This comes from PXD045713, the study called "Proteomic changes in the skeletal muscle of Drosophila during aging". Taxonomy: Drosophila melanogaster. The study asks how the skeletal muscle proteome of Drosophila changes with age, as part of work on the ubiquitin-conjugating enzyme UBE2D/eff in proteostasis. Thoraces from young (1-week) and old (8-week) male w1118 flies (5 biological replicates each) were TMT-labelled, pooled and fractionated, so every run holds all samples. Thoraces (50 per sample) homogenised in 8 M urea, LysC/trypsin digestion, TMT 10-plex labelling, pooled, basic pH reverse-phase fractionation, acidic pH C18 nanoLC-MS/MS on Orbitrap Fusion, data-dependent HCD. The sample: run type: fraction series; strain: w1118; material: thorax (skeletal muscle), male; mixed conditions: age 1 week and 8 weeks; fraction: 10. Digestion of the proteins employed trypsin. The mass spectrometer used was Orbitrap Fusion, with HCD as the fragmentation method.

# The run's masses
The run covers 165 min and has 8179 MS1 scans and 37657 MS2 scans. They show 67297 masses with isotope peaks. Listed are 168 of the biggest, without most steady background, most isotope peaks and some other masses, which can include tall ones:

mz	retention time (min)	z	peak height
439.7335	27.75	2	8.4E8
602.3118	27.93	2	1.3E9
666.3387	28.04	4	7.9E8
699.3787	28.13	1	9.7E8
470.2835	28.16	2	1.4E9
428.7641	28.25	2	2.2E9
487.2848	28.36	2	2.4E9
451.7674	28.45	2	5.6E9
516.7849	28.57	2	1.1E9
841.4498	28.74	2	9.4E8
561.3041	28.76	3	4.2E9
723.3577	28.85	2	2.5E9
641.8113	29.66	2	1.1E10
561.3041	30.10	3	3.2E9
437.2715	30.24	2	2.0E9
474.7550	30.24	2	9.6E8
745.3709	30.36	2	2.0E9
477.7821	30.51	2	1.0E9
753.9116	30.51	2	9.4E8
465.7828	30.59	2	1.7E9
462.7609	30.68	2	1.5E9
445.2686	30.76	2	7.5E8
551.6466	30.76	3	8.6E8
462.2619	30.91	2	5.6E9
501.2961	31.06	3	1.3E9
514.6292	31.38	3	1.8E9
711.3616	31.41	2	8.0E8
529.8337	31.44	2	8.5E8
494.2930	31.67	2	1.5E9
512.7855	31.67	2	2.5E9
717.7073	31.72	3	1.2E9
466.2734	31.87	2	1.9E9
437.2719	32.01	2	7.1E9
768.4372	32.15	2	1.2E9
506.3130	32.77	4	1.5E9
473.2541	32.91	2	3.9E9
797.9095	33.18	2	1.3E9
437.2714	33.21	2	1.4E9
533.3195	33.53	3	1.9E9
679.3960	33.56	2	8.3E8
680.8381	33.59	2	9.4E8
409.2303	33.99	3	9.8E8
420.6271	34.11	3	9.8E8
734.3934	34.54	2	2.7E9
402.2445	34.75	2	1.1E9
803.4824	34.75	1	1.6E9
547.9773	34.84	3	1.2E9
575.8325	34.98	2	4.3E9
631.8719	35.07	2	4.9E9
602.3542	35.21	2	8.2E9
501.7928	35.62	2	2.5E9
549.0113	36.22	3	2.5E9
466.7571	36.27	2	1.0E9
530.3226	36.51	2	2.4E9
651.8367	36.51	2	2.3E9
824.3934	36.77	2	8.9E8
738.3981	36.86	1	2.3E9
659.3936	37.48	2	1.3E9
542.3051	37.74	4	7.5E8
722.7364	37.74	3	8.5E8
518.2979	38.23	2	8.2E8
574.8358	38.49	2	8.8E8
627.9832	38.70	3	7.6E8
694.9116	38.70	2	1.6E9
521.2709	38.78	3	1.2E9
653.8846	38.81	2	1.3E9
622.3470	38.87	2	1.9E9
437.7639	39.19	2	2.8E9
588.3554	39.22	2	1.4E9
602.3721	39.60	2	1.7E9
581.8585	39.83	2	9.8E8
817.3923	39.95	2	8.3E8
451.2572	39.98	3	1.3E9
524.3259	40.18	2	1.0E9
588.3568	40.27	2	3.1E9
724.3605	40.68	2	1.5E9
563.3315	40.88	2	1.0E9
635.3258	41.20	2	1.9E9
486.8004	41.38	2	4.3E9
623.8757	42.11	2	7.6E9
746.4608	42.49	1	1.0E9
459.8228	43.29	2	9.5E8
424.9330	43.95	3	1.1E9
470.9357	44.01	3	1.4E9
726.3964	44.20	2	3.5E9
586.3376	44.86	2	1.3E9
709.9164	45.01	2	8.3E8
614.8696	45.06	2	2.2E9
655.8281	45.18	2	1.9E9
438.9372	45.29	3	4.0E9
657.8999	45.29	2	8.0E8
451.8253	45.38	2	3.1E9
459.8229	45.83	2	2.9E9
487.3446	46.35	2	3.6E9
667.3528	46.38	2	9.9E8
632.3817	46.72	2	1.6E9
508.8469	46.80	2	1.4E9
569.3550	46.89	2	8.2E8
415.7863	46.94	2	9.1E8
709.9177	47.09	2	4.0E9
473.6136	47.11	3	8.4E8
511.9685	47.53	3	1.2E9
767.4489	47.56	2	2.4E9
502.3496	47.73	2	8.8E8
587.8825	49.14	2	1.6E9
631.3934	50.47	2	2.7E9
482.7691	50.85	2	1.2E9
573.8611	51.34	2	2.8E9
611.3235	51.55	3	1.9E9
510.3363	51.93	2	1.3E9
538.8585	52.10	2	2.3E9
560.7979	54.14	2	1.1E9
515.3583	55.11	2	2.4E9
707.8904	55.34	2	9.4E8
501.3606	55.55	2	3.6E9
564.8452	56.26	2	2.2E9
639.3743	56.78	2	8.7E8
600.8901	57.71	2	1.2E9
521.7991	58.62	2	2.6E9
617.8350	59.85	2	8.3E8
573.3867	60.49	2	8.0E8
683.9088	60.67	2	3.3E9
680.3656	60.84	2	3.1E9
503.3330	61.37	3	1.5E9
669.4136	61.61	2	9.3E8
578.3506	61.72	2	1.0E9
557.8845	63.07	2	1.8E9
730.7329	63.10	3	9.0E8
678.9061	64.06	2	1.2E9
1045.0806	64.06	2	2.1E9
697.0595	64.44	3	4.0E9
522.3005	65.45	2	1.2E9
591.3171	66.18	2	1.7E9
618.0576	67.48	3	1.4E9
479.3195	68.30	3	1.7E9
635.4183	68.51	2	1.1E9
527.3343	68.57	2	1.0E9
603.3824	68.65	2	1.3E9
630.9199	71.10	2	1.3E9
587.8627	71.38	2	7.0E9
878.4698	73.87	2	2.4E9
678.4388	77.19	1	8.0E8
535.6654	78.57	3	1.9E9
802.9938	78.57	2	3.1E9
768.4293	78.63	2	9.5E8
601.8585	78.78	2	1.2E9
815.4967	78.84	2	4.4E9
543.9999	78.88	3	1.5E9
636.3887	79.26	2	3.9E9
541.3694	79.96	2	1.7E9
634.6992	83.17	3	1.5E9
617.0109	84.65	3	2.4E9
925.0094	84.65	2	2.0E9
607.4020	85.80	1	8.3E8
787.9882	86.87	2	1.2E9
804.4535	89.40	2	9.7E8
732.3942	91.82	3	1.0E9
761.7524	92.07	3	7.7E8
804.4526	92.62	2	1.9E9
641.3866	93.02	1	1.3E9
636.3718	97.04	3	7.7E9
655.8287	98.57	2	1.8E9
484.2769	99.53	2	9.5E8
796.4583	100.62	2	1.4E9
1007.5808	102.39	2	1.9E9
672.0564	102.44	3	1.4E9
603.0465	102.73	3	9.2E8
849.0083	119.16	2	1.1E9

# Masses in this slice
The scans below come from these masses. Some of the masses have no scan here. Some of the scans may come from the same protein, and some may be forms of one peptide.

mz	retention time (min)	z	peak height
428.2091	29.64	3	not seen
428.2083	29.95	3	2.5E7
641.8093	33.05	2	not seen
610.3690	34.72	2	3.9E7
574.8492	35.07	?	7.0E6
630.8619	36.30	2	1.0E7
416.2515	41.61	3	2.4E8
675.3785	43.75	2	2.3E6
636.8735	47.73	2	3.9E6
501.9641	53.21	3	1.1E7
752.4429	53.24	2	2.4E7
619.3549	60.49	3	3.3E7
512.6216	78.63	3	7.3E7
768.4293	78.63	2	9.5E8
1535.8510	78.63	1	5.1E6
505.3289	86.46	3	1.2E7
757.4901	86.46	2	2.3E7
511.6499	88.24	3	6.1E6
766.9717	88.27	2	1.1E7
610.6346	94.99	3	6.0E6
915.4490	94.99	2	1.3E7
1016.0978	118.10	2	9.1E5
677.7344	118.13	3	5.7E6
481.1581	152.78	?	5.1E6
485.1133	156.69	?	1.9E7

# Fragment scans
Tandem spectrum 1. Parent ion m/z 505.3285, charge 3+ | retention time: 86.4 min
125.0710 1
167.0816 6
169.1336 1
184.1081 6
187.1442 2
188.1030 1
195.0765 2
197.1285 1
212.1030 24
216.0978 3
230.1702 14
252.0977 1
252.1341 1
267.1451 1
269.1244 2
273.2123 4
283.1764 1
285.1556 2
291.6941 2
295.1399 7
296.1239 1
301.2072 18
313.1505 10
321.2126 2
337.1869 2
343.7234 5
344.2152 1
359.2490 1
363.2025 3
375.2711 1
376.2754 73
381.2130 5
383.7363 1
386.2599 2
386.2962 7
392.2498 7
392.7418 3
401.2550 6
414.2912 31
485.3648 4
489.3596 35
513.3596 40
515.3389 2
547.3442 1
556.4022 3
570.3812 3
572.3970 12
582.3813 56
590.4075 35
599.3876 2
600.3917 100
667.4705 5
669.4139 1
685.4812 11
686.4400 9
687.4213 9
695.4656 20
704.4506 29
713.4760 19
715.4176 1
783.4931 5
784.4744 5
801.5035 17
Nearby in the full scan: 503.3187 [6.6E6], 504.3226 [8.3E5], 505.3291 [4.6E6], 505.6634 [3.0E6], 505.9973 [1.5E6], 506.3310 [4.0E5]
Peptide: [TMT6plex]-AIVSIPNTIK[TMT6plex] (99%)
From: Protein tyrosine phosphatase 36E, isoform A (Ptp36E, Q9VJ95)
Peak labels:
| m/z | ion |
|---|---|
| 184.1081 | internal-PN-CO |
| 188.1030 | internal-NT-CO |
| 212.1030 | internal-PN |
| 216.0978 | internal-NT |
| 230.1702 | intact tag |
| 273.2123 | a1 |
| 295.1399 | internal-PNT-H2O |
| 301.2072 | b1 |
| 313.1505 | internal-PNT |
| 343.7234 | y4-H2O++ |
| 344.2152 | y4-NH3++ |
| 359.2490 | y1-NH3 |
| 376.2754 | y1 |
| 386.2962 | a2 |
| 392.2498 | y5-H2O++ |
| 392.7418 | y5-NH3++ |
| 401.2550 | y5++ |
| 414.2912 | b2 |
| 485.3648 | a3 |
| 489.3596 | y2 |
| 513.3596 | b3 |
| 572.3970 | y3-H2O |
| 582.3813 | b4-H2O |
| 590.4075 | y3 |
| 600.3917 | b4 |
| 685.4812 | a5 |
| 686.4400 | y4-H2O |
| 687.4213 | y4-NH3 |
| 695.4656 | b5-H2O |
| 704.4506 | y4 |
| 713.4760 | b5 |
| 783.4931 | y5-H2O |
| 784.4744 | y5-NH3 |
| 801.5035 | y5 |

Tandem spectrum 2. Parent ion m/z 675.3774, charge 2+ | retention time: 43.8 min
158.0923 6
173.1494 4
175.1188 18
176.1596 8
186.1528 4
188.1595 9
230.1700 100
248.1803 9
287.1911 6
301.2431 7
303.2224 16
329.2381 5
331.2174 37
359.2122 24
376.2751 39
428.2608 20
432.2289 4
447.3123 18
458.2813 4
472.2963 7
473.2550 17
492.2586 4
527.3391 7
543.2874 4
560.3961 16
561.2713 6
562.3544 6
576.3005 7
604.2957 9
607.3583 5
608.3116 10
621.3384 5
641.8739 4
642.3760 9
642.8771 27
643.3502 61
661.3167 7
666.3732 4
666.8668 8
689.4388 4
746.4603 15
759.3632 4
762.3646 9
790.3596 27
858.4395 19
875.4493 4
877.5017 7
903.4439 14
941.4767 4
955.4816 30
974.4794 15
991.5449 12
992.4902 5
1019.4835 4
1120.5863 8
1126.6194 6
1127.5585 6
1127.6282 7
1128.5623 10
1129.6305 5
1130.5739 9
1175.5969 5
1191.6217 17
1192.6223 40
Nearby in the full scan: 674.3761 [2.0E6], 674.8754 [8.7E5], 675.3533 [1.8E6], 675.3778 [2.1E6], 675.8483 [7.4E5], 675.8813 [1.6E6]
Peptide: [TMT6plex]-ENMGELAK[TMT6plex] (99%)
From: Probable methylmalonate-semialdehyde/malonate-semialdehyde dehydrogenase [acylating], mitochondrial (CG17896, Q7KW39)
Peak labels:
| m/z | ion |
|---|---|
| 230.1700 | intact tag |
| 331.2174 | a1 |
| 359.2122 | b1 |
| 376.2751 | y1 |
| 447.3123 | y2 |
| 473.2550 | b2 |
| 560.3961 | y3 |
| 576.3005 | a3 |
| 604.2957 | b3 |
| 661.3167 | b4 |
| 666.3732 | parent-H2O++ |
| 666.8668 | parent-NH3++ |
| 689.4388 | y4 |
| 746.4603 | y5 |
| 762.3646 | a5 |
| 790.3596 | b5 |
| 875.4493 | a6 |
| 877.5017 | y6 |
| 903.4439 | b6 |
| 974.4794 | b7 |
| 991.5449 | y7 |

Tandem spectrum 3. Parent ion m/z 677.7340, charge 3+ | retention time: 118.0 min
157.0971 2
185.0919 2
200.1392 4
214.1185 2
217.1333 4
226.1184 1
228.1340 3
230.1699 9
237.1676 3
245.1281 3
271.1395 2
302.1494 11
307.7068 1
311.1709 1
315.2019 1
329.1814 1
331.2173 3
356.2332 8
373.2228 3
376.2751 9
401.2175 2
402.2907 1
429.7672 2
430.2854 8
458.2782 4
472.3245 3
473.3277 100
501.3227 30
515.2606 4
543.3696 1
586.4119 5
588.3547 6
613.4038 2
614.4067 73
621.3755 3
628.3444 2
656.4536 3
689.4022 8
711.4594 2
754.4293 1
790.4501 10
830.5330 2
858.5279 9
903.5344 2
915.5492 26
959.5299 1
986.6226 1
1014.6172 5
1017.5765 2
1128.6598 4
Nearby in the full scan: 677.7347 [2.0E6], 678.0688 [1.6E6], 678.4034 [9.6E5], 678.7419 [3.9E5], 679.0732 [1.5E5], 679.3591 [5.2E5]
Peptide: [TMT6plex]-TVALPFGVNLTTDPK[TMT6plex] (99%)
From: Msr-110, isoform C (Msr-110, Q8IQ63)
Peak labels:
| m/z | ion |
|---|---|
| 157.0971 | internal-GV |
| 200.1392 | internal-NL-CO |
| 214.1185 | internal-VN |
| 217.1333 | internal-PF-CO |
| 228.1340 | internal-NL |
| 230.1699 | intact tag |
| 237.1676 | y2++ |
| 245.1281 | internal-PF |
| 271.1395 | internal-GVN |
| 302.1494 | internal-PFG |
| 311.1709 | internal-NLT-H2O |
| 329.1814 | internal-NLT |
| 331.2173 | b1 |
| 376.2751 | y1 |
| 401.2175 | internal-PFGV |
| 402.2907 | a2 |
| 430.2854 | b2 |
| 473.3277 | y2 |
| 501.3227 | b3 |
| 515.2606 | internal-PFGVN |
| 586.4119 | a4 |
| 588.3547 | y3 |
| 614.4067 | b4 |
| 628.3444 | internal-PFGVNL |
| 689.4022 | y4 |
| 711.4594 | b5 |
| 790.4501 | y5 |
| 830.5330 | a6 |
| 858.5279 | b6 |
| 903.5344 | y6 |
| 915.5492 | b7 |
| 986.6226 | a8 |
| 1014.6172 | b8 |
| 1017.5765 | y7 |
| 1128.6598 | b9 |

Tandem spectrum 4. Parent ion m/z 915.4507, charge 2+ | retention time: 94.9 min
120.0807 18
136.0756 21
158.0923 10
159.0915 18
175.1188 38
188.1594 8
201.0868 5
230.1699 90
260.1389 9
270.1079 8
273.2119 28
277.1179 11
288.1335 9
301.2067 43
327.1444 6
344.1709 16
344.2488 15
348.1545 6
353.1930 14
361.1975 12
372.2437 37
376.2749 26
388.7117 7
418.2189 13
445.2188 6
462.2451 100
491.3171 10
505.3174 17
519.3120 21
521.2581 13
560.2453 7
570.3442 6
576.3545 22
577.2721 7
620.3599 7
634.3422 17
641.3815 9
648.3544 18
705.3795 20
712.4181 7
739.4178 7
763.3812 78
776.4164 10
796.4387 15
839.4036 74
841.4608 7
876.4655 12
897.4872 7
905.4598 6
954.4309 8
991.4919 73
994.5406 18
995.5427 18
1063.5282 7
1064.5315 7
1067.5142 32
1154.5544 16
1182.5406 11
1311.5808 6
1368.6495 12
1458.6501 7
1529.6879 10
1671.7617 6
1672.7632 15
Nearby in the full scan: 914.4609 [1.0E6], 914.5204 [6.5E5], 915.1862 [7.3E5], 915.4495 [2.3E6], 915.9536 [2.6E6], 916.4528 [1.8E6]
Peptide: [TMT6plex]-AAFEDIDYVDTWR (99%)
From: AT08919p (Ar7, Q8T492)
Peak labels:
| m/z | ion |
|---|---|
| 120.0807 | immonium F |
| 136.0756 | immonium Y |
| 158.0923 | y1-NH3 |
| 159.0915 | immonium W |
| 175.1188 | y1 |
| 230.1699 | intact tag |
| 260.1389 | internal-TW-CO |
| 273.2119 | a1 |
| 277.1179 | internal-FE |
| 288.1335 | internal-TW |
| 301.2067 | b1 |
| 344.1709 | y2-NH3 |
| 344.2488 | a2 |
| 348.1545 | internal-AFE |
| 361.1975 | y2 |
| 372.2437 | b2 |
| 445.2188 | y3-NH3 |
| 462.2451 | y3 |
| 491.3171 | a3 |
| 519.3120 | b3 |
| 560.2453 | y4-NH3 |
| 577.2721 | y4 |
| 620.3599 | a4 |
| 648.3544 | b4 |
| 763.3812 | b5 |
| 839.4036 | y6 |
| 876.4655 | b6 |
| 954.4309 | y7 |
| 991.4919 | b7 |
| 1067.5142 | y8 |
| 1154.5544 | b8 |
| 1182.5406 | y9 |
| 1311.5808 | y10 |
| 1368.6495 | b10 |
| 1458.6501 | y11 |
| 1529.6879 | y12 |

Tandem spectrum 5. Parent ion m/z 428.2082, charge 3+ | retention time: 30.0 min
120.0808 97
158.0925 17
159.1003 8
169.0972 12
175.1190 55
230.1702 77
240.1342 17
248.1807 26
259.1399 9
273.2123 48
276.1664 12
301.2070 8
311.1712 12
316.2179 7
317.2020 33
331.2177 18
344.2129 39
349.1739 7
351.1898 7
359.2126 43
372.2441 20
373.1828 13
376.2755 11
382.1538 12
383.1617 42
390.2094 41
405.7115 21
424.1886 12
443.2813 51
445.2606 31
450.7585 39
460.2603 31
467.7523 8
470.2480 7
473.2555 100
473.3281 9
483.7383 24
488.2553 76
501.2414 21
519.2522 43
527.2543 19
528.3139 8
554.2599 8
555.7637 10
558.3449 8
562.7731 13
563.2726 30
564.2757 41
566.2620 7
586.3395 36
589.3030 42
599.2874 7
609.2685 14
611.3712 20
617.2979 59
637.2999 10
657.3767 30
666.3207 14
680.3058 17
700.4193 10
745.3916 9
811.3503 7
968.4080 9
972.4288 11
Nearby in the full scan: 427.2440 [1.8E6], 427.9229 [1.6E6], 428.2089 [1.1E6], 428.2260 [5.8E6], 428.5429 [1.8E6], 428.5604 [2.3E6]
Peptide: [TMT6plex]-EEEFENTR (99%)
From: Myosin heavy chain, muscle (Mhc, P05661)
Peak labels:
| m/z | ion |
|---|---|
| 120.0808 | immonium F |
| 158.0925 | y1-NH3 |
| 175.1190 | y1 |
| 230.1702 | intact tag |
| 259.1399 | y2-NH3 |
| 276.1664 | y2 |
| 331.2177 | a1 |
| 359.2126 | b1 |
| 373.1828 | y3-NH3 |
| 390.2094 | y3 |
| 460.2603 | a2 |
| 470.2480 | b2-H2O |
| 488.2553 | b2 |
| 501.2414 | y4-H2O |
| 519.2522 | y4 |
| 589.3030 | a3 |
| 599.2874 | b3-H2O |
| 617.2979 | b3 |
| 666.3207 | y5 |

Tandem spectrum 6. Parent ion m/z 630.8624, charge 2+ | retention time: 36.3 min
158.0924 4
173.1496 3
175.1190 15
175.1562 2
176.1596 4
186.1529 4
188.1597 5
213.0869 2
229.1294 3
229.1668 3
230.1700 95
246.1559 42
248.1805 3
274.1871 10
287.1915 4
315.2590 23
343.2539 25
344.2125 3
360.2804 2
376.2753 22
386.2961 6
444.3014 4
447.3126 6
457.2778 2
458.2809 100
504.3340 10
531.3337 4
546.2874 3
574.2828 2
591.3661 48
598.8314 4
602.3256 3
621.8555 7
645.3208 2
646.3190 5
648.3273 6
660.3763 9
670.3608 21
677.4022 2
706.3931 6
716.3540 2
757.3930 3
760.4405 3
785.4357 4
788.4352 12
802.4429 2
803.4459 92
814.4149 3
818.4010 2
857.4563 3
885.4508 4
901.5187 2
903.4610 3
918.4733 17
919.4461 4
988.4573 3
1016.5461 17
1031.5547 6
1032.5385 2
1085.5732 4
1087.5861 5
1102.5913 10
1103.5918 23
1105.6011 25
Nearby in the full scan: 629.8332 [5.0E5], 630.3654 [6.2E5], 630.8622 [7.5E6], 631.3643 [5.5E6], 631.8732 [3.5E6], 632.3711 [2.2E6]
Peptide: [TMT6plex]-IDPDSGAK[TMT6plex] (99%)
From: Forkhead box K, isoform N (FoxK, M9PF47)
Peak labels:
| m/z | ion |
|---|---|
| 213.0869 | internal-DP |
| 230.1700 | intact tag |
| 315.2590 | a1 |
| 343.2539 | b1 |
| 376.2753 | y1 |
| 447.3126 | y2 |
| 458.2809 | b2 |
| 504.3340 | y3 |
| 591.3661 | y4 |
| 621.8555 | parent-H2O++ |
| 670.3608 | b4 |
| 706.3931 | y5 |
| 757.3930 | b5 |
| 785.4357 | y6-H2O |
| 803.4459 | y6 |
| 814.4149 | b6 |
| 857.4563 | a7 |
| 885.4508 | b7 |
| 918.4733 | y7 |

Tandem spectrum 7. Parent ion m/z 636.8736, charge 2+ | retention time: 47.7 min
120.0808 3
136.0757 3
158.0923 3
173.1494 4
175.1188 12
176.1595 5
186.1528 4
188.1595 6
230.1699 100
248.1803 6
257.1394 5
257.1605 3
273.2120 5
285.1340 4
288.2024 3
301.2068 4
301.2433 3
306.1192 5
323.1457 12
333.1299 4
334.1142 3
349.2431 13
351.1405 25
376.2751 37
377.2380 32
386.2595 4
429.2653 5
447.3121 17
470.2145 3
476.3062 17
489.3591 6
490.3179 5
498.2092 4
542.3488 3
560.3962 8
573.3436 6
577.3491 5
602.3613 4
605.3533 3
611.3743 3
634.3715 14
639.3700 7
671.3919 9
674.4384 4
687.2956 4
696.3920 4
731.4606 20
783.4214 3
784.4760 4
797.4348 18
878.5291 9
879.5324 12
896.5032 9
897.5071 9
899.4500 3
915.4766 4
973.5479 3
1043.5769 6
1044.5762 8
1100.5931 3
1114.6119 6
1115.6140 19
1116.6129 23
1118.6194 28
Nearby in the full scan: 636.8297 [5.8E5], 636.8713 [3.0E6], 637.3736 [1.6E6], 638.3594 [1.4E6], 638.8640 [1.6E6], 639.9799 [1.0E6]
Peptide: [TMT6plex]-AQLELSQVR (90%)
From: Myosin heavy chain, muscle (Mhc, P05661)
Peak labels:
| m/z | ion |
|---|---|
| 158.0923 | y1-NH3 |
| 175.1188 | y1 |
| 230.1699 | intact tag |
| 257.1605 | y2-NH3 |
| 273.2120 | a1 |
| 301.2068 | b1 |
| 429.2653 | b2 |
| 542.3488 | b3 |
| 602.3613 | y5 |
| 671.3919 | b4 |
| 784.4760 | b5 |

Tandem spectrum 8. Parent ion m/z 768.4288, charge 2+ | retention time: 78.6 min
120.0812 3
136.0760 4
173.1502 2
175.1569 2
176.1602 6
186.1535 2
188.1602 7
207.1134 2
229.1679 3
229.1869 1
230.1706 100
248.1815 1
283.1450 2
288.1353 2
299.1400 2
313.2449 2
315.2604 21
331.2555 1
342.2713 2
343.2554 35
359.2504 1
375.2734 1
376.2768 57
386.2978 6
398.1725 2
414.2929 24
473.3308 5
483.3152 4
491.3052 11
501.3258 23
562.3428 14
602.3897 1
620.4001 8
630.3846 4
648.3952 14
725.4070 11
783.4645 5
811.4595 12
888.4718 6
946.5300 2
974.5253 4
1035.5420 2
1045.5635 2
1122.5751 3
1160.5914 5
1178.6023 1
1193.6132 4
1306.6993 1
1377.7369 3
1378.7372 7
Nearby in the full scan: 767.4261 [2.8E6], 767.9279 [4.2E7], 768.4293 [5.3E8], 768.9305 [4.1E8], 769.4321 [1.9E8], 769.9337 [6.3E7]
Peptide: [TMT6plex]-LASFYYADK[TMT6plex] (99%)
From: Multifunctional fusion protein (P5CDh1, Q8T3P0)
Peak labels:
| m/z | ion |
|---|---|
| 120.0812 | immonium F |
| 136.0760 | immonium Y |
| 230.1706 | intact tag |
| 315.2604 | a1 |
| 343.2554 | b1 |
| 359.2504 | y1-NH3 |
| 376.2768 | y1 |
| 386.2978 | a2 |
| 398.1725 | internal-SFY |
| 414.2929 | b2 |
| 473.3308 | a3 |
| 483.3152 | b3-H2O |
| 491.3052 | y2 |
| 501.3258 | b3 |
| 562.3428 | y3 |
| 620.4001 | a4 |
| 630.3846 | b4-H2O |
| 648.3952 | b4 |
| 725.4070 | y4 |
| 783.4645 | a5 |
| 811.4595 | b5 |
| 888.4718 | y5 |
| 946.5300 | a6 |
| 974.5253 | b6 |
| 1035.5420 | y6 |
| 1045.5635 | b7 |
| 1122.5751 | y7 |
| 1160.5914 | b8 |
| 1193.6132 | y8 |

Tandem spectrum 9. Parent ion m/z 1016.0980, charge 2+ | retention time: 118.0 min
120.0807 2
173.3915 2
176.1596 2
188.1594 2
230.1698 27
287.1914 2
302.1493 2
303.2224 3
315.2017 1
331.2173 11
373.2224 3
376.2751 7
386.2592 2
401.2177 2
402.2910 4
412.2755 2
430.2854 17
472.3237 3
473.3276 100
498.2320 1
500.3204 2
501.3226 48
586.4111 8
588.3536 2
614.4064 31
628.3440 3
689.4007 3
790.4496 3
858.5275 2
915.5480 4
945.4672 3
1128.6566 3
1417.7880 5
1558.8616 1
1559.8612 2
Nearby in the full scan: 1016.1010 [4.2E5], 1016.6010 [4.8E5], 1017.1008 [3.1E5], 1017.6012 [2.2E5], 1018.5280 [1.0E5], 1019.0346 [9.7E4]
Same neutral mass as scan 3, at another charge and at about the same time. Recurring here: scan 3's b6, b7, b9, y1, y2, y3, y4 and y5.
Peptide: [TMT6plex]-TVALPFGVNLTTDPK[TMT6plex] (99%)
From: Msr-110, isoform C (Msr-110, Q8IQ63)
Peak labels:
| m/z | ion |
|---|---|
| 120.0807 | immonium F |
| 230.1698 | intact tag |
| 302.1493 | internal-PFG |
| 303.2224 | a1 |
| 331.2173 | b1 |
| 376.2751 | y1 |
| 401.2177 | internal-PFGV |
| 402.2910 | a2 |
| 412.2755 | b2-H2O |
| 430.2854 | b2 |
| 473.3276 | y2 |
| 501.3226 | b3 |
| 586.4111 | a4 |
| 588.3536 | y3 |
| 614.4064 | b4 |
| 628.3440 | internal-PFGVNL |
| 689.4007 | y4 |
| 790.4496 | y5 |
| 858.5275 | b6 |
| 915.5480 | b7 |
| 1128.6566 | b9 |
| 1417.7880 | y11 |
| 1558.8616 | b13 |
| 1559.8612 | b13 isotope |

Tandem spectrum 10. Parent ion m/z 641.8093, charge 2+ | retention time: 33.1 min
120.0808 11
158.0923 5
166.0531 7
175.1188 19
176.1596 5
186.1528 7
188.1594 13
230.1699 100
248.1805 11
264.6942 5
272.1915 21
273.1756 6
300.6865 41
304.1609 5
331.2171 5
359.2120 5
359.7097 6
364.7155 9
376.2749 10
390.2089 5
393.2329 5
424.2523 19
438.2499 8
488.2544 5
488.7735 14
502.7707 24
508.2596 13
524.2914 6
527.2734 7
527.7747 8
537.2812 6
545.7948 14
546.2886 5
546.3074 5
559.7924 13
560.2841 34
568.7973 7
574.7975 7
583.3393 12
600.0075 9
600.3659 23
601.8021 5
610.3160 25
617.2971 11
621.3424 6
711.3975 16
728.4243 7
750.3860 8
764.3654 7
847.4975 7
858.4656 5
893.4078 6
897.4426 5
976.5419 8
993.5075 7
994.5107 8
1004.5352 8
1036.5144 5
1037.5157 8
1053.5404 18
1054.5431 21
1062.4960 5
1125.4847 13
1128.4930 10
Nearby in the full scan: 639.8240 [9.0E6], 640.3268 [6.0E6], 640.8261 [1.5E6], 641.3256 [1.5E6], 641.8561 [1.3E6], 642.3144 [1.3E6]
The same neutral mass as scan 5, in a different charge state, but 3 min later. Recurring here: scan 5's b1, b2, b3, y1 and y3.
Peptide: [TMT6plex]-EEEFENTR (90%)
From: Myosin heavy chain, muscle (Mhc, P05661)
Peak labels:
| m/z | ion |
|---|---|
| 120.0808 | immonium F |
| 158.0923 | y1-NH3 |
| 175.1188 | y1 |
| 230.1699 | intact tag |
| 331.2171 | a1 |
| 359.2120 | b1 |
| 390.2089 | y3 |
| 488.2544 | b2 |
| 617.2971 | b3 |
| 764.3654 | b4 |
| 893.4078 | b5 |

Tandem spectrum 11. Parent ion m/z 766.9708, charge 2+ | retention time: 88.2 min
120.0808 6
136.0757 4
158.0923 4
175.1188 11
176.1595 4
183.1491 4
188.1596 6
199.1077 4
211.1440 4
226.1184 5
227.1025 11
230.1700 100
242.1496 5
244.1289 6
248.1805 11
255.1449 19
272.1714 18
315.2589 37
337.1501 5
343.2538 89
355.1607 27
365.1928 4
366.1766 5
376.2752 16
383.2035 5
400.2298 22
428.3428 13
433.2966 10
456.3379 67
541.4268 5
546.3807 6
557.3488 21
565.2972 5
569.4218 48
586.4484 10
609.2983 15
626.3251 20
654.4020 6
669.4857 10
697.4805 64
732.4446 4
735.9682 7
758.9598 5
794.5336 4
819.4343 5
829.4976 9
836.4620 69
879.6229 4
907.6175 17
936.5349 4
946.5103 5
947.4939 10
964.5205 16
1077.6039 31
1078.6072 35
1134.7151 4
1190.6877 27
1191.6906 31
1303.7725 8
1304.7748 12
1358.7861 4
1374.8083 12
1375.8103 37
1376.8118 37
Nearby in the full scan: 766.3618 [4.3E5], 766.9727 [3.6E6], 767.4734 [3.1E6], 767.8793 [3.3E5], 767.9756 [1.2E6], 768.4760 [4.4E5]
Peptide: [TMT6plex]-LILQPLPEQPR (99%)
From: Msr-110, isoform C (Msr-110, Q8IQ63)
Peak labels:
| m/z | ion |
|---|---|
| 158.0923 | y1-NH3 |
| 175.1188 | y1 |
| 183.1491 | internal-PL-CO |
| 199.1077 | internal-PE-CO |
| 211.1440 | internal-PL |
| 226.1184 | internal-QP |
| 227.1025 | internal-PE |
| 230.1700 | intact tag |
| 242.1496 | internal-LQ |
| 255.1449 | y2-NH3 |
| 272.1714 | y2 |
| 315.2589 | a1 |
| 337.1501 | internal-PEQ-H2O |
| 343.2538 | b1 |
| 355.1607 | internal-PEQ |
| 383.2035 | y3-NH3 |
| 400.2298 | y3 |
| 428.3428 | a2 |
| 456.3379 | b2 |
| 541.4268 | a3 |
| 565.2972 | internal-PLPEQ |
| 569.4218 | b3 |
| 609.2983 | y5-NH3 |
| 626.3251 | y5 |
| 669.4857 | a4 |
| 697.4805 | b4 |
| 794.5336 | b5 |
| 819.4343 | y7-NH3 |
| 836.4620 | y7 |
| 879.6229 | a6 |
| 907.6175 | b6 |
| 946.5103 | y8-H2O |
| 947.4939 | y8-NH3 |
| 964.5205 | y8 |
| 1077.6039 | y9 |
| 1078.6072 | y9 isotope |
| 1190.6877 | y10 |
| 1191.6906 | y10 isotope |

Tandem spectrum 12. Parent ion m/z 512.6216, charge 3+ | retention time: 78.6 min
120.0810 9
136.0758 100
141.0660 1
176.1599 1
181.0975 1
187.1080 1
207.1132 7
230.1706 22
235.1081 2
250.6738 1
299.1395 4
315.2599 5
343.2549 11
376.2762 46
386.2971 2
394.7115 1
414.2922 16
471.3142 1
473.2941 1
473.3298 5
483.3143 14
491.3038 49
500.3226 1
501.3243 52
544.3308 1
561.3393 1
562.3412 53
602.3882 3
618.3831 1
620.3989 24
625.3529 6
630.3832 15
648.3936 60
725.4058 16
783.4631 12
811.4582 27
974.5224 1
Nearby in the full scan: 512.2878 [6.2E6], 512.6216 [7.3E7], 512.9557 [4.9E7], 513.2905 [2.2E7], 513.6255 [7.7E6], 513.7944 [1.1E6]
Same neutral mass as scan 8, in a different charge state and at about the same time. Recurring here: that scan's b3, b4, b5, b6, y1, y2, y3 and y4.
Peptide: [TMT6plex]-LASFYYADK[TMT6plex] (99%)
From: Multifunctional fusion protein (P5CDh1, Q8T3P0)
Peak labels:
| m/z | ion |
|---|---|
| 120.0810 | immonium F |
| 136.0758 | immonium Y |
| 207.1132 | internal-SF-CO |
| 230.1706 | intact tag |
| 235.1081 | internal-SF |
| 315.2599 | a1 |
| 343.2549 | b1 |
| 376.2762 | y1 |
| 386.2971 | a2 |
| 414.2922 | b2 |
| 473.2941 | y2-H2O |
| 473.3298 | a3 |
| 483.3143 | b3-H2O |
| 491.3038 | y2 |
| 501.3243 | b3 |
| 544.3308 | y3-H2O |
| 562.3412 | y3 |
| 620.3989 | a4 |
| 630.3832 | b4-H2O |
| 648.3936 | b4 |
| 725.4058 | y4 |
| 783.4631 | a5 |
| 811.4582 | b5 |
| 974.5224 | b6 |

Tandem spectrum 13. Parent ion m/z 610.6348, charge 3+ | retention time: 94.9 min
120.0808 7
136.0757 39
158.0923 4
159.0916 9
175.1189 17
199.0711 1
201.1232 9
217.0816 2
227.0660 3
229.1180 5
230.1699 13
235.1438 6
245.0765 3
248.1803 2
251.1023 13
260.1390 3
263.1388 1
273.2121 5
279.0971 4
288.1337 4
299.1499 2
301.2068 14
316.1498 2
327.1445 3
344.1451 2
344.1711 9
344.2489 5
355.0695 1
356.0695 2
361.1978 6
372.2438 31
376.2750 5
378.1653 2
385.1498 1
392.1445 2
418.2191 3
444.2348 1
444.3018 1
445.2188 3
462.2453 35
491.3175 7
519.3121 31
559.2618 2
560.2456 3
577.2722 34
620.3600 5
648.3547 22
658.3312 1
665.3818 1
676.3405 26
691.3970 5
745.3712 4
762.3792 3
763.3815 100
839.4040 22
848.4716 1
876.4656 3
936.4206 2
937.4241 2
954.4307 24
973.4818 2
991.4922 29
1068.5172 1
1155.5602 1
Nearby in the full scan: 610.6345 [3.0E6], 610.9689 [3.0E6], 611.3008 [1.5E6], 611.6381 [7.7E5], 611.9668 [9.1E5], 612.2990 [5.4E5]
The same neutral mass as scan 4, in a different charge state and at about the same time. Shared peaks include that scan's b6, b7, y1, y2, y3, y4, y6 and y7.
Peptide: [TMT6plex]-AAFEDIDYVDTWR (99%)
From: AT08919p (Ar7, Q8T492)
Peak labels:
| m/z | ion |
|---|---|
| 120.0808 | immonium F |
| 136.0757 | immonium Y |
| 158.0923 | y1-NH3 |
| 159.0916 | immonium W |
| 175.1189 | y1 |
| 199.0711 | internal-DT-H2O |
| 201.1232 | internal-DI-CO |
| 217.0816 | internal-DT |
| 227.0660 | internal-ED-H2O |
| 229.1180 | internal-DI |
| 230.1699 | intact tag |
| 235.1438 | internal-YV-CO |
| 245.0765 | internal-ED |
| 251.1023 | internal-DY-CO |
| 260.1390 | internal-TW-CO |
| 263.1388 | internal-YV |
| 273.2121 | a1 |
| 279.0971 | internal-DY |
| 288.1337 | internal-TW |
| 301.2068 | b1 |
| 316.1498 | internal-VDT |
| 344.1451 | internal-DID |
| 344.1711 | y2-NH3 |
| 344.2489 | a2 |
| 361.1978 | y2 |
| 372.2438 | b2 |
| 378.1653 | internal-DYV |
| 392.1445 | internal-FED |
| 444.2348 | y3-H2O |
| 445.2188 | y3-NH3 |
| 462.2453 | y3 |
| 491.3175 | a3 |
| 519.3121 | b3 |
| 559.2618 | y4-H2O |
| 560.2456 | y4-NH3 |
| 577.2722 | y4 |
| 620.3600 | a4 |
| 648.3547 | b4 |
| 658.3312 | y5-H2O |
| 676.3405 | y5 |
| 745.3712 | b5-H2O |
| 763.3815 | b5 |
| 839.4040 | y6 |
| 848.4716 | a6 |
| 876.4656 | b6 |
| 936.4206 | y7-H2O |
| 937.4241 | y7-H2O isotope |
| 954.4307 | y7 |
| 973.4818 | b7-H2O |
| 991.4922 | b7 |

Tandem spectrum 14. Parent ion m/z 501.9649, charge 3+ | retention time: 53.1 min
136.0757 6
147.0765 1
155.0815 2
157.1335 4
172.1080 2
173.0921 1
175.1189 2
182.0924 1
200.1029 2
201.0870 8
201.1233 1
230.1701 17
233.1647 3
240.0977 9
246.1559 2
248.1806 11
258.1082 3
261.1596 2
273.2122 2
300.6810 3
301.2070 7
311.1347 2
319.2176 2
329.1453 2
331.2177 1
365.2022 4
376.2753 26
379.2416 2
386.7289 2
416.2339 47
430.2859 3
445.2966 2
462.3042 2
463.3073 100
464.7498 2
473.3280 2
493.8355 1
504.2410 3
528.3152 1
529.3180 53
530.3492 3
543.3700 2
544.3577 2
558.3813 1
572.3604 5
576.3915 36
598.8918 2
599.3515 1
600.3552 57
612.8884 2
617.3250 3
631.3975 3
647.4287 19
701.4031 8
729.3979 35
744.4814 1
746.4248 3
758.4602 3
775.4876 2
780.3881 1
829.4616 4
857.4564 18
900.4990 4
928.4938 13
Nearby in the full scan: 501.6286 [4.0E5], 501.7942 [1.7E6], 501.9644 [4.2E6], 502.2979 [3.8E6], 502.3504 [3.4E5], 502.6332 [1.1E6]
Peptide: [TMT6plex]-ADLAEQAISK[TMT6plex] (99%)
From: Myosin heavy chain, muscle (Mhc, P05661)
Peak labels:
| m/z | ion |
|---|---|
| 172.1080 | internal-QA-CO |
| 173.0921 | internal-AE-CO |
| 200.1029 | internal-QA |
| 201.0870 | internal-AE |
| 201.1233 | internal-IS |
| 230.1701 | intact tag |
| 240.0977 | internal-EQ-H2O |
| 258.1082 | internal-EQ |
| 273.2122 | a1 |
| 301.2070 | b1 |
| 311.1347 | internal-AEQ-H2O |
| 329.1453 | internal-AEQ |
| 376.2753 | y1 |
| 379.2416 | y5-H2O++ |
| 416.2339 | b2 |
| 445.2966 | y2-H2O |
| 463.3073 | y2 |
| 529.3180 | b3 |
| 558.3813 | y3-H2O |
| 572.3604 | a4 |
| 576.3915 | y3 |
| 600.3552 | b4 |
| 647.4287 | y4 |
| 701.4031 | a5 |
| 729.3979 | b5 |
| 758.4602 | y5-NH3 |
| 775.4876 | y5 |
| 829.4616 | a6 |
| 857.4564 | b6 |
| 900.4990 | a7 |
| 928.4938 | b7 |

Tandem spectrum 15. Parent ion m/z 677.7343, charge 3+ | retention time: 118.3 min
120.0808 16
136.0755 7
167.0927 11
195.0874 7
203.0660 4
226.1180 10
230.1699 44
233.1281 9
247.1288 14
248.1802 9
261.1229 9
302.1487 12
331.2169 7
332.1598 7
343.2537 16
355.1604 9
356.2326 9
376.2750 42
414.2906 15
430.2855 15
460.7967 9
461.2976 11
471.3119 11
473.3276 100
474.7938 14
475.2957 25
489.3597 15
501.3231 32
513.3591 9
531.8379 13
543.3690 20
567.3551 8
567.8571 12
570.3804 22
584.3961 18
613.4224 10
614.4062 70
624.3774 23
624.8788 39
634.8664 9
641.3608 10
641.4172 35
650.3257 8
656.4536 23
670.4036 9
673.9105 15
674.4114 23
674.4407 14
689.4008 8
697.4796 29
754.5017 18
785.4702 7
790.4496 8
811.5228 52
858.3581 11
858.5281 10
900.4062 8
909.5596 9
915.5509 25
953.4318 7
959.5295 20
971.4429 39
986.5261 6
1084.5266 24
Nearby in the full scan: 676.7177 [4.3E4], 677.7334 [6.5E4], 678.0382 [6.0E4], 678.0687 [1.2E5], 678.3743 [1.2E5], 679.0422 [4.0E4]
The same neutral mass as scan 9, in a different charge state and at about the same time. Recurring here: scan 9's b3, b4, b6, b7, y1, y2, y4 and y5.
Peptide: [TMT6plex]-TVALPFGVNLTTDPK[TMT6plex] (99%)
From: Msr-110, isoform C (Msr-110, Q8IQ63)
Peak labels:
| m/z | ion |
|---|---|
| 120.0808 | immonium F |
| 230.1699 | intact tag |
| 302.1487 | internal-PFG |
| 331.2169 | b1 |
| 376.2750 | y1 |
| 430.2855 | b2 |
| 473.3276 | y2 |
| 501.3231 | b3 |
| 614.4062 | b4 |
| 689.4008 | y4 |
| 790.4496 | y5 |
| 858.5281 | b6 |
| 915.5509 | b7 |

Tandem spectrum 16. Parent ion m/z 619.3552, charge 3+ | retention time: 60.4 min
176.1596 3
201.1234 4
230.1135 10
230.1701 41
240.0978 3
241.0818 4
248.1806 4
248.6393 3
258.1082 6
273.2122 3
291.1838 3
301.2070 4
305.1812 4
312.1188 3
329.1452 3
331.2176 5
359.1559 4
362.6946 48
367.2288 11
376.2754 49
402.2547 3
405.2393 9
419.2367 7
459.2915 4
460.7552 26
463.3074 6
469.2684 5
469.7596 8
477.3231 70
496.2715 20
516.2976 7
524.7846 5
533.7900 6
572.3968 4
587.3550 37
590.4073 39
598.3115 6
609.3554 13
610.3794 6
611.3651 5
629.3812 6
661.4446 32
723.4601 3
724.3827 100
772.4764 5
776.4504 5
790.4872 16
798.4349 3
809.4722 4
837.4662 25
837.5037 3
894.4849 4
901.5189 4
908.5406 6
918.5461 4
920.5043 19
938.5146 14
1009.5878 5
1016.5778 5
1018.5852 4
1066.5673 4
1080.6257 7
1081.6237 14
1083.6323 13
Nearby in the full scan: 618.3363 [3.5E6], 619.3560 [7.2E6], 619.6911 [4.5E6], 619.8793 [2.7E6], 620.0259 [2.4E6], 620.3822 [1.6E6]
Peptide: [TMT6plex]-HELDITQEALTK[TMT6plex] (99%)
From: Protein bicaudal D (BicD, P16568)
Peak labels:
| m/z | ion |
|---|---|
| 230.1135 | internal-TQ |
| 230.1701 | intact tag |
| 240.0978 | internal-QE-H2O |
| 248.6393 | b2++ |
| 258.1082 | internal-QE |
| 305.1812 | b3++ |
| 329.1452 | internal-QEA |
| 359.1559 | internal-TQE |
| 362.6946 | b4++ |
| 367.2288 | b1 |
| 376.2754 | y1 |
| 419.2367 | b5++ |
| 460.7552 | b6-H2O++ |
| 469.7596 | b6++ |
| 477.3231 | y2 |
| 496.2715 | b2 |
| 524.7846 | b7-H2O++ |
| 533.7900 | b7++ |
| 572.3968 | y3-H2O |
| 590.4073 | y3 |
| 598.3115 | b8++ |
| 609.3554 | b3 |
| 661.4446 | y4 |
| 724.3827 | b4 |
| 772.4764 | y5-H2O |
| 790.4872 | y5 |
| 809.4722 | a5 |
| 837.4662 | b5 |
| 901.5189 | y6-NH3 |
| 918.5461 | y6 |
| 920.5043 | b6-H2O |
| 938.5146 | b6 |
| 1066.5673 | b7 |
Further peaks fit a co-eluting peptide: [TMT6plex]-TANLFSK[TMT6plex]/2 at m/z 619.88, with b2 402.2547, y2 463.3074, b3 516.2976, y3 610.3794, b4 629.3812, y4 723.4601, b5 776.4504, y5 837.5037, y6 908.5406

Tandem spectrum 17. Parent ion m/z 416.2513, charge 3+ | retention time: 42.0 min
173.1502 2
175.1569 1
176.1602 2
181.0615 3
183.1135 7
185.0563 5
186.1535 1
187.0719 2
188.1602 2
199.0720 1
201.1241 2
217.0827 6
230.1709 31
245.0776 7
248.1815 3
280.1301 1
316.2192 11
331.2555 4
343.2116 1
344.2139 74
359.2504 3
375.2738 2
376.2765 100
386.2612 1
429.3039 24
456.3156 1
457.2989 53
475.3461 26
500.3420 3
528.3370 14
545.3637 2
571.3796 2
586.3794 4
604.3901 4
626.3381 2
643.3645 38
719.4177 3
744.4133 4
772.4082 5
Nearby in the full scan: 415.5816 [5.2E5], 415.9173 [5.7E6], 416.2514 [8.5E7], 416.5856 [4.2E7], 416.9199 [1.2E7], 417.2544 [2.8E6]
Peptide: [TMT6plex]-NLADEVK[TMT6plex] (99%)
From: Myosin heavy chain, muscle (Mhc, P05661)
Peak labels:
| m/z | ion |
|---|---|
| 187.0719 | internal-AD |
| 217.0827 | internal-DE-CO |
| 230.1709 | intact tag |
| 245.0776 | internal-DE |
| 316.2192 | a1 |
| 344.2139 | b1 |
| 359.2504 | y1-NH3 |
| 376.2765 | y1 |
| 429.3039 | a2 |
| 457.2989 | b2 |
| 475.3461 | y2 |
| 500.3420 | a3 |
| 528.3370 | b3 |
| 586.3794 | y3-H2O |
| 604.3901 | y3 |
| 626.3381 | b4-NH3 |
| 643.3645 | b4 |
| 719.4177 | y4 |
| 744.4133 | a5 |
| 772.4082 | b5 |

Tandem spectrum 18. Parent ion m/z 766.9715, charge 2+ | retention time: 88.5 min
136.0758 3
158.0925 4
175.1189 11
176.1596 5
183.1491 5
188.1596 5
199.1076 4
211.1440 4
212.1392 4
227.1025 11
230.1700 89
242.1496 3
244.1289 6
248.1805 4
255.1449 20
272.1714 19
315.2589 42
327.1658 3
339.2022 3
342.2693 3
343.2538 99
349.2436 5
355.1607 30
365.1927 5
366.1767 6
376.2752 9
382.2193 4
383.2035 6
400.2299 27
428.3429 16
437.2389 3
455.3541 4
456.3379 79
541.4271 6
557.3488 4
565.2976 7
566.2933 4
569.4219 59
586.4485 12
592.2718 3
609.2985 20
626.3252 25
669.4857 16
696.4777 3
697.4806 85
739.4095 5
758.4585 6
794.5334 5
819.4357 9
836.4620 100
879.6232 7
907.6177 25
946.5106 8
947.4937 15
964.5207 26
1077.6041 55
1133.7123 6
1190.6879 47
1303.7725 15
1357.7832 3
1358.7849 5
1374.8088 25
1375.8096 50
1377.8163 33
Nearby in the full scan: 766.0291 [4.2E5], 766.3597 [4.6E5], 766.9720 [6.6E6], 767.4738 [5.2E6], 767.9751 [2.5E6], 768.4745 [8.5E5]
Same precursor as scan 11 and at about the same time. Shared peaks include scan 11's y1, y2, y3, y5, y7, y8, y9 and y10.
Peptide: [TMT6plex]-LILQPLPEQPR (99%)
From: Msr-110, isoform C (Msr-110, Q8IQ63)
Peak labels:
| m/z | ion |
|---|---|
| 158.0925 | y1-NH3 |
| 175.1189 | y1 |
| 183.1491 | internal-PL-CO |
| 199.1076 | internal-PE-CO |
| 211.1440 | internal-PL |
| 227.1025 | internal-PE |
| 230.1700 | intact tag |
| 242.1496 | internal-LQ |
| 255.1449 | y2-NH3 |
| 272.1714 | y2 |
| 315.2589 | a1 |
| 339.2022 | internal-LQP |
| 343.2538 | b1 |
| 355.1607 | internal-PEQ |
| 382.2193 | y3-H2O |
| 383.2035 | y3-NH3 |
| 400.2299 | y3 |
| 428.3429 | a2 |
| 437.2389 | internal-PLPE |
| 456.3379 | b2 |
| 541.4271 | a3 |
| 565.2976 | internal-PLPEQ |
| 569.4219 | b3 |
| 609.2985 | y5-NH3 |
| 626.3252 | y5 |
| 669.4857 | a4 |
| 697.4806 | b4 |
| 739.4095 | y6 |
| 758.4585 | parent-NH3++ |
| 794.5334 | b5 |
| 819.4357 | y7-NH3 |
| 836.4620 | y7 |
| 879.6232 | a6 |
| 907.6177 | b6 |
| 946.5106 | y8-H2O |
| 947.4937 | y8-NH3 |
| 964.5207 | y8 |
| 1077.6041 | y9 |
| 1133.7123 | b8 |
| 1190.6879 | y10 |

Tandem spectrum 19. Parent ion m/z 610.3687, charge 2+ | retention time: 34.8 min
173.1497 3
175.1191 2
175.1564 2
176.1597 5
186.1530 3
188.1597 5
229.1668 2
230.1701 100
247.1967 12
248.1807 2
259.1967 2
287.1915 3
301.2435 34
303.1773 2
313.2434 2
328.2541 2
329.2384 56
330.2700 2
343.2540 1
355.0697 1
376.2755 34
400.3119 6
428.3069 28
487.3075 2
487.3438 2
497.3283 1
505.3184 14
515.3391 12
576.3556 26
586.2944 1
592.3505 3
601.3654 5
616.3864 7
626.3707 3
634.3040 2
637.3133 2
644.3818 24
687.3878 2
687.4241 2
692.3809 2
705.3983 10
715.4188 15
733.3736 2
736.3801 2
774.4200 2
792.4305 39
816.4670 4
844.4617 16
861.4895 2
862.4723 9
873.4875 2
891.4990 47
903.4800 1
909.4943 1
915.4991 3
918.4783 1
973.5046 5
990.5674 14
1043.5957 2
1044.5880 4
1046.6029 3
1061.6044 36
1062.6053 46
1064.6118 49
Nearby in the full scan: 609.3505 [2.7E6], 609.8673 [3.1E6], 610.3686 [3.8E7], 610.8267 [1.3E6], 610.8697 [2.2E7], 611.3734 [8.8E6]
Peptide: [TMT6plex]-VVSEAEK[TMT6plex] (99%)
From: SD07650p (Argl, Q960C6)
Peak labels:
| m/z | ion |
|---|---|
| 230.1701 | intact tag |
| 301.2435 | a1 |
| 329.2384 | b1 |
| 376.2755 | y1 |
| 400.3119 | a2 |
| 428.3069 | b2 |
| 487.3075 | y2-H2O |
| 487.3438 | a3 |
| 497.3283 | b3-H2O |
| 505.3184 | y2 |
| 515.3391 | b3 |
| 576.3556 | y3 |
| 601.3654 | parent-H2O++ |
| 616.3864 | a4 |
| 626.3707 | b4-H2O |
| 644.3818 | b4 |
| 687.3878 | y4-H2O |
| 687.4241 | a5 |
| 705.3983 | y4 |
| 715.4188 | b5 |
| 774.4200 | y5-H2O |
| 792.4305 | y5 |
| 816.4670 | a6 |
| 844.4617 | b6 |
| 873.4875 | y6-H2O |
| 891.4990 | y6 |

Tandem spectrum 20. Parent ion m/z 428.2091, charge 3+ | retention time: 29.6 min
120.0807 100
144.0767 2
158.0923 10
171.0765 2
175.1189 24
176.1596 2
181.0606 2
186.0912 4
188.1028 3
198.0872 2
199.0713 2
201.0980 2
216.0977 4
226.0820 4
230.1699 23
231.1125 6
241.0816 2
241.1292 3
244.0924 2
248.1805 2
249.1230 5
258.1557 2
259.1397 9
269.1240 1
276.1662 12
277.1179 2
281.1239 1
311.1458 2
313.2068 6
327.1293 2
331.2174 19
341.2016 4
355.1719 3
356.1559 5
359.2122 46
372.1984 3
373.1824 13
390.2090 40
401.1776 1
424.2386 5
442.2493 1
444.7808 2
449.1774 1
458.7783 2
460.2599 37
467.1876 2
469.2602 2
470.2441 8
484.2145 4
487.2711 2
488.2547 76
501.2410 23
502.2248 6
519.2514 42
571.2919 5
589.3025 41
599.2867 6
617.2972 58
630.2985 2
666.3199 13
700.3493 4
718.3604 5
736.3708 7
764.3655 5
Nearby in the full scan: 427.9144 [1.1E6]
The same neutral mass as scan 10, at another charge, but 3 min earlier. Shared peaks include that scan's b1, b2, b3, b4, y1 and y3.
Peptide: [TMT6plex]-EEEFENTR (99%)
From: Myosin heavy chain, muscle (Mhc, P05661)
Peak labels:
| m/z | ion |
|---|---|
| 120.0807 | immonium F |
| 158.0923 | y1-NH3 |
| 175.1189 | y1 |
| 188.1028 | internal-NT-CO |
| 198.0872 | internal-NT-H2O |
| 216.0977 | internal-NT |
| 226.0820 | internal-EN-H2O |
| 230.1699 | intact tag |
| 244.0924 | internal-EN |
| 249.1230 | internal-EF-CO |
| 258.1557 | y2-H2O |
| 259.1397 | y2-NH3 |
| 276.1662 | y2 |
| 277.1179 | internal-EF |
| 331.2174 | a1 |
| 359.2122 | b1 |
| 372.1984 | y3-H2O |
| 373.1824 | y3-NH3 |
| 390.2090 | y3 |
| 460.2599 | a2 |
| 470.2441 | b2-H2O |
| 488.2547 | b2 |
| 501.2410 | y4-H2O |
| 502.2248 | y4-NH3 |
| 519.2514 | y4 |
| 589.3025 | a3 |
| 599.2867 | b3-H2O |
| 617.2972 | b3 |
| 666.3199 | y5 |
| 736.3708 | a4 |
| 764.3655 | b4 |

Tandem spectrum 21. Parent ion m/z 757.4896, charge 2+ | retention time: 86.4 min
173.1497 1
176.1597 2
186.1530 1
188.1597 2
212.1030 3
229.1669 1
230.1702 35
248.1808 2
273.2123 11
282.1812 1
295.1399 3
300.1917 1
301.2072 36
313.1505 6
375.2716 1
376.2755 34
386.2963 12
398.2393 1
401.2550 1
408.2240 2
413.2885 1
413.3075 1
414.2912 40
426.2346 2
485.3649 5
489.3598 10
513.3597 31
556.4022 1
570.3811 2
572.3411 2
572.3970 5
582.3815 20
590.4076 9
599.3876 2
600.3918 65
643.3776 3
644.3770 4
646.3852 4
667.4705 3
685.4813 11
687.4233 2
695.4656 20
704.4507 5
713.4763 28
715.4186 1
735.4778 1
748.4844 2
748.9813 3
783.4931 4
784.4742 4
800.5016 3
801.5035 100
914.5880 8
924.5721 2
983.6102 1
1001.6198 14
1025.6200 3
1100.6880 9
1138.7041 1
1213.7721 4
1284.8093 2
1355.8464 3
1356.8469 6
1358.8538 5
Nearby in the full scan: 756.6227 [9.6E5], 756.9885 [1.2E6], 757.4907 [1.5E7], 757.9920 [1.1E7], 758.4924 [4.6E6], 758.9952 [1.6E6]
The same neutral mass as scan 1, at another charge and at about the same time. Shared peaks include scan 1's b4, b5, y1, y2, y3, y4, y5 and y5++.
Peptide: [TMT6plex]-AIVSIPNTIK[TMT6plex] (99%)
From: Protein tyrosine phosphatase 36E, isoform A (Ptp36E, Q9VJ95)
Peak labels:
| m/z | ion |
|---|---|
| 212.1030 | internal-PN |
| 230.1702 | intact tag |
| 273.2123 | a1 |
| 282.1812 | internal-IVS-H2O |
| 295.1399 | internal-PNT-H2O |
| 300.1917 | internal-IVS |
| 301.2072 | b1 |
| 313.1505 | internal-PNT |
| 376.2755 | y1 |
| 386.2963 | a2 |
| 401.2550 | y5++ |
| 414.2912 | b2 |
| 426.2346 | internal-IPNT |
| 485.3649 | a3 |
| 489.3598 | y2 |
| 513.3597 | b3 |
| 572.3970 | y3-H2O |
| 582.3815 | b4-H2O |
| 590.4076 | y3 |
| 600.3918 | b4 |
| 685.4813 | a5 |
| 687.4233 | y4-NH3 |
| 695.4656 | b5-H2O |
| 704.4507 | y4 |
| 713.4763 | b5 |
| 748.4844 | parent-H2O++ |
| 748.9813 | parent-NH3++ |
| 783.4931 | y5-H2O |
| 784.4742 | y5-NH3 |
| 801.5035 | y5 |
| 914.5880 | y6 |
| 924.5721 | b7 |
| 983.6102 | y7-H2O |
| 1001.6198 | y7 |
| 1025.6200 | b8 |
| 1100.6880 | y8 |
| 1138.7041 | b9 |
| 1213.7721 | y9 |

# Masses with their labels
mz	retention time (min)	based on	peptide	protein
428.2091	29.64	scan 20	[TMT6plex]-EEEFENTR	Mhc
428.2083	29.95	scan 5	[TMT6plex]-EEEFENTR	Mhc
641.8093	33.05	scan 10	[TMT6plex]-EEEFENTR	Mhc
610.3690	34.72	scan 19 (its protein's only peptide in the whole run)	[TMT6plex]-VVSEAEK[TMT6plex]	Argl (rests on one peptide)
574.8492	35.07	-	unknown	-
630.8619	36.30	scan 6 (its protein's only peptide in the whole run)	[TMT6plex]-IDPDSGAK[TMT6plex]	FoxK (rests on one peptide)
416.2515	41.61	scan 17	[TMT6plex]-NLADEVK[TMT6plex]	Mhc
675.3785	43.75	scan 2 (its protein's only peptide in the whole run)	[TMT6plex]-ENMGELAK[TMT6plex]	CG17896 (rests on one peptide)
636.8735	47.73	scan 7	[TMT6plex]-AQLELSQVR	Mhc
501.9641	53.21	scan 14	[TMT6plex]-ADLAEQAISK[TMT6plex]	Mhc
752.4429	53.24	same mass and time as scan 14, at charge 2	[TMT6plex]-ADLAEQAISK[TMT6plex]	Mhc
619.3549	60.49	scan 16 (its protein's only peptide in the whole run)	[TMT6plex]-HELDITQEALTK[TMT6plex]	BicD (rests on one peptide)
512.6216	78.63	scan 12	[TMT6plex]-LASFYYADK[TMT6plex]	P5CDh1
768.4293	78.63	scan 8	[TMT6plex]-LASFYYADK[TMT6plex]	P5CDh1
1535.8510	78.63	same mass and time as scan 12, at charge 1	[TMT6plex]-LASFYYADK[TMT6plex]	P5CDh1
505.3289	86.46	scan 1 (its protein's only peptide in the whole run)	[TMT6plex]-AIVSIPNTIK[TMT6plex]	Ptp36E (rests on one peptide)
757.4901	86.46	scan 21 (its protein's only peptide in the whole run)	[TMT6plex]-AIVSIPNTIK[TMT6plex]	Ptp36E (rests on one peptide)
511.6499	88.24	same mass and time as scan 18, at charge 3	[TMT6plex]-LILQPLPEQPR	Msr-110
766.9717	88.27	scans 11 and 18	[TMT6plex]-LILQPLPEQPR	Msr-110
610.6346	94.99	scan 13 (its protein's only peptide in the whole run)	[TMT6plex]-AAFEDIDYVDTWR	Ar7 (rests on one peptide)
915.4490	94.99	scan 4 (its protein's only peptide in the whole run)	[TMT6plex]-AAFEDIDYVDTWR	Ar7 (rests on one peptide)
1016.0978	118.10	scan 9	[TMT6plex]-TVALPFGVNLTTDPK[TMT6plex]	Msr-110
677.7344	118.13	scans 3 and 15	[TMT6plex]-TVALPFGVNLTTDPK[TMT6plex]	Msr-110
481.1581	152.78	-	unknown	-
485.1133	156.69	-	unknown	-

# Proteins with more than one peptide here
- Scans 3, 9, 11, 15 and 18: 2 peptides of Msr-110, isoform C (Msr-110, Q8IQ63). These scans cover residues 219-233 and 555-565 of its 625 residues.
- Scans 5, 7, 10, 14, 17 and 20: 4 peptides of Myosin heavy chain, muscle (Mhc, P05661). These scans cover residues 1503-1509, 1560-1568, 1579-1586 and 1909-1918 of its 1962 residues.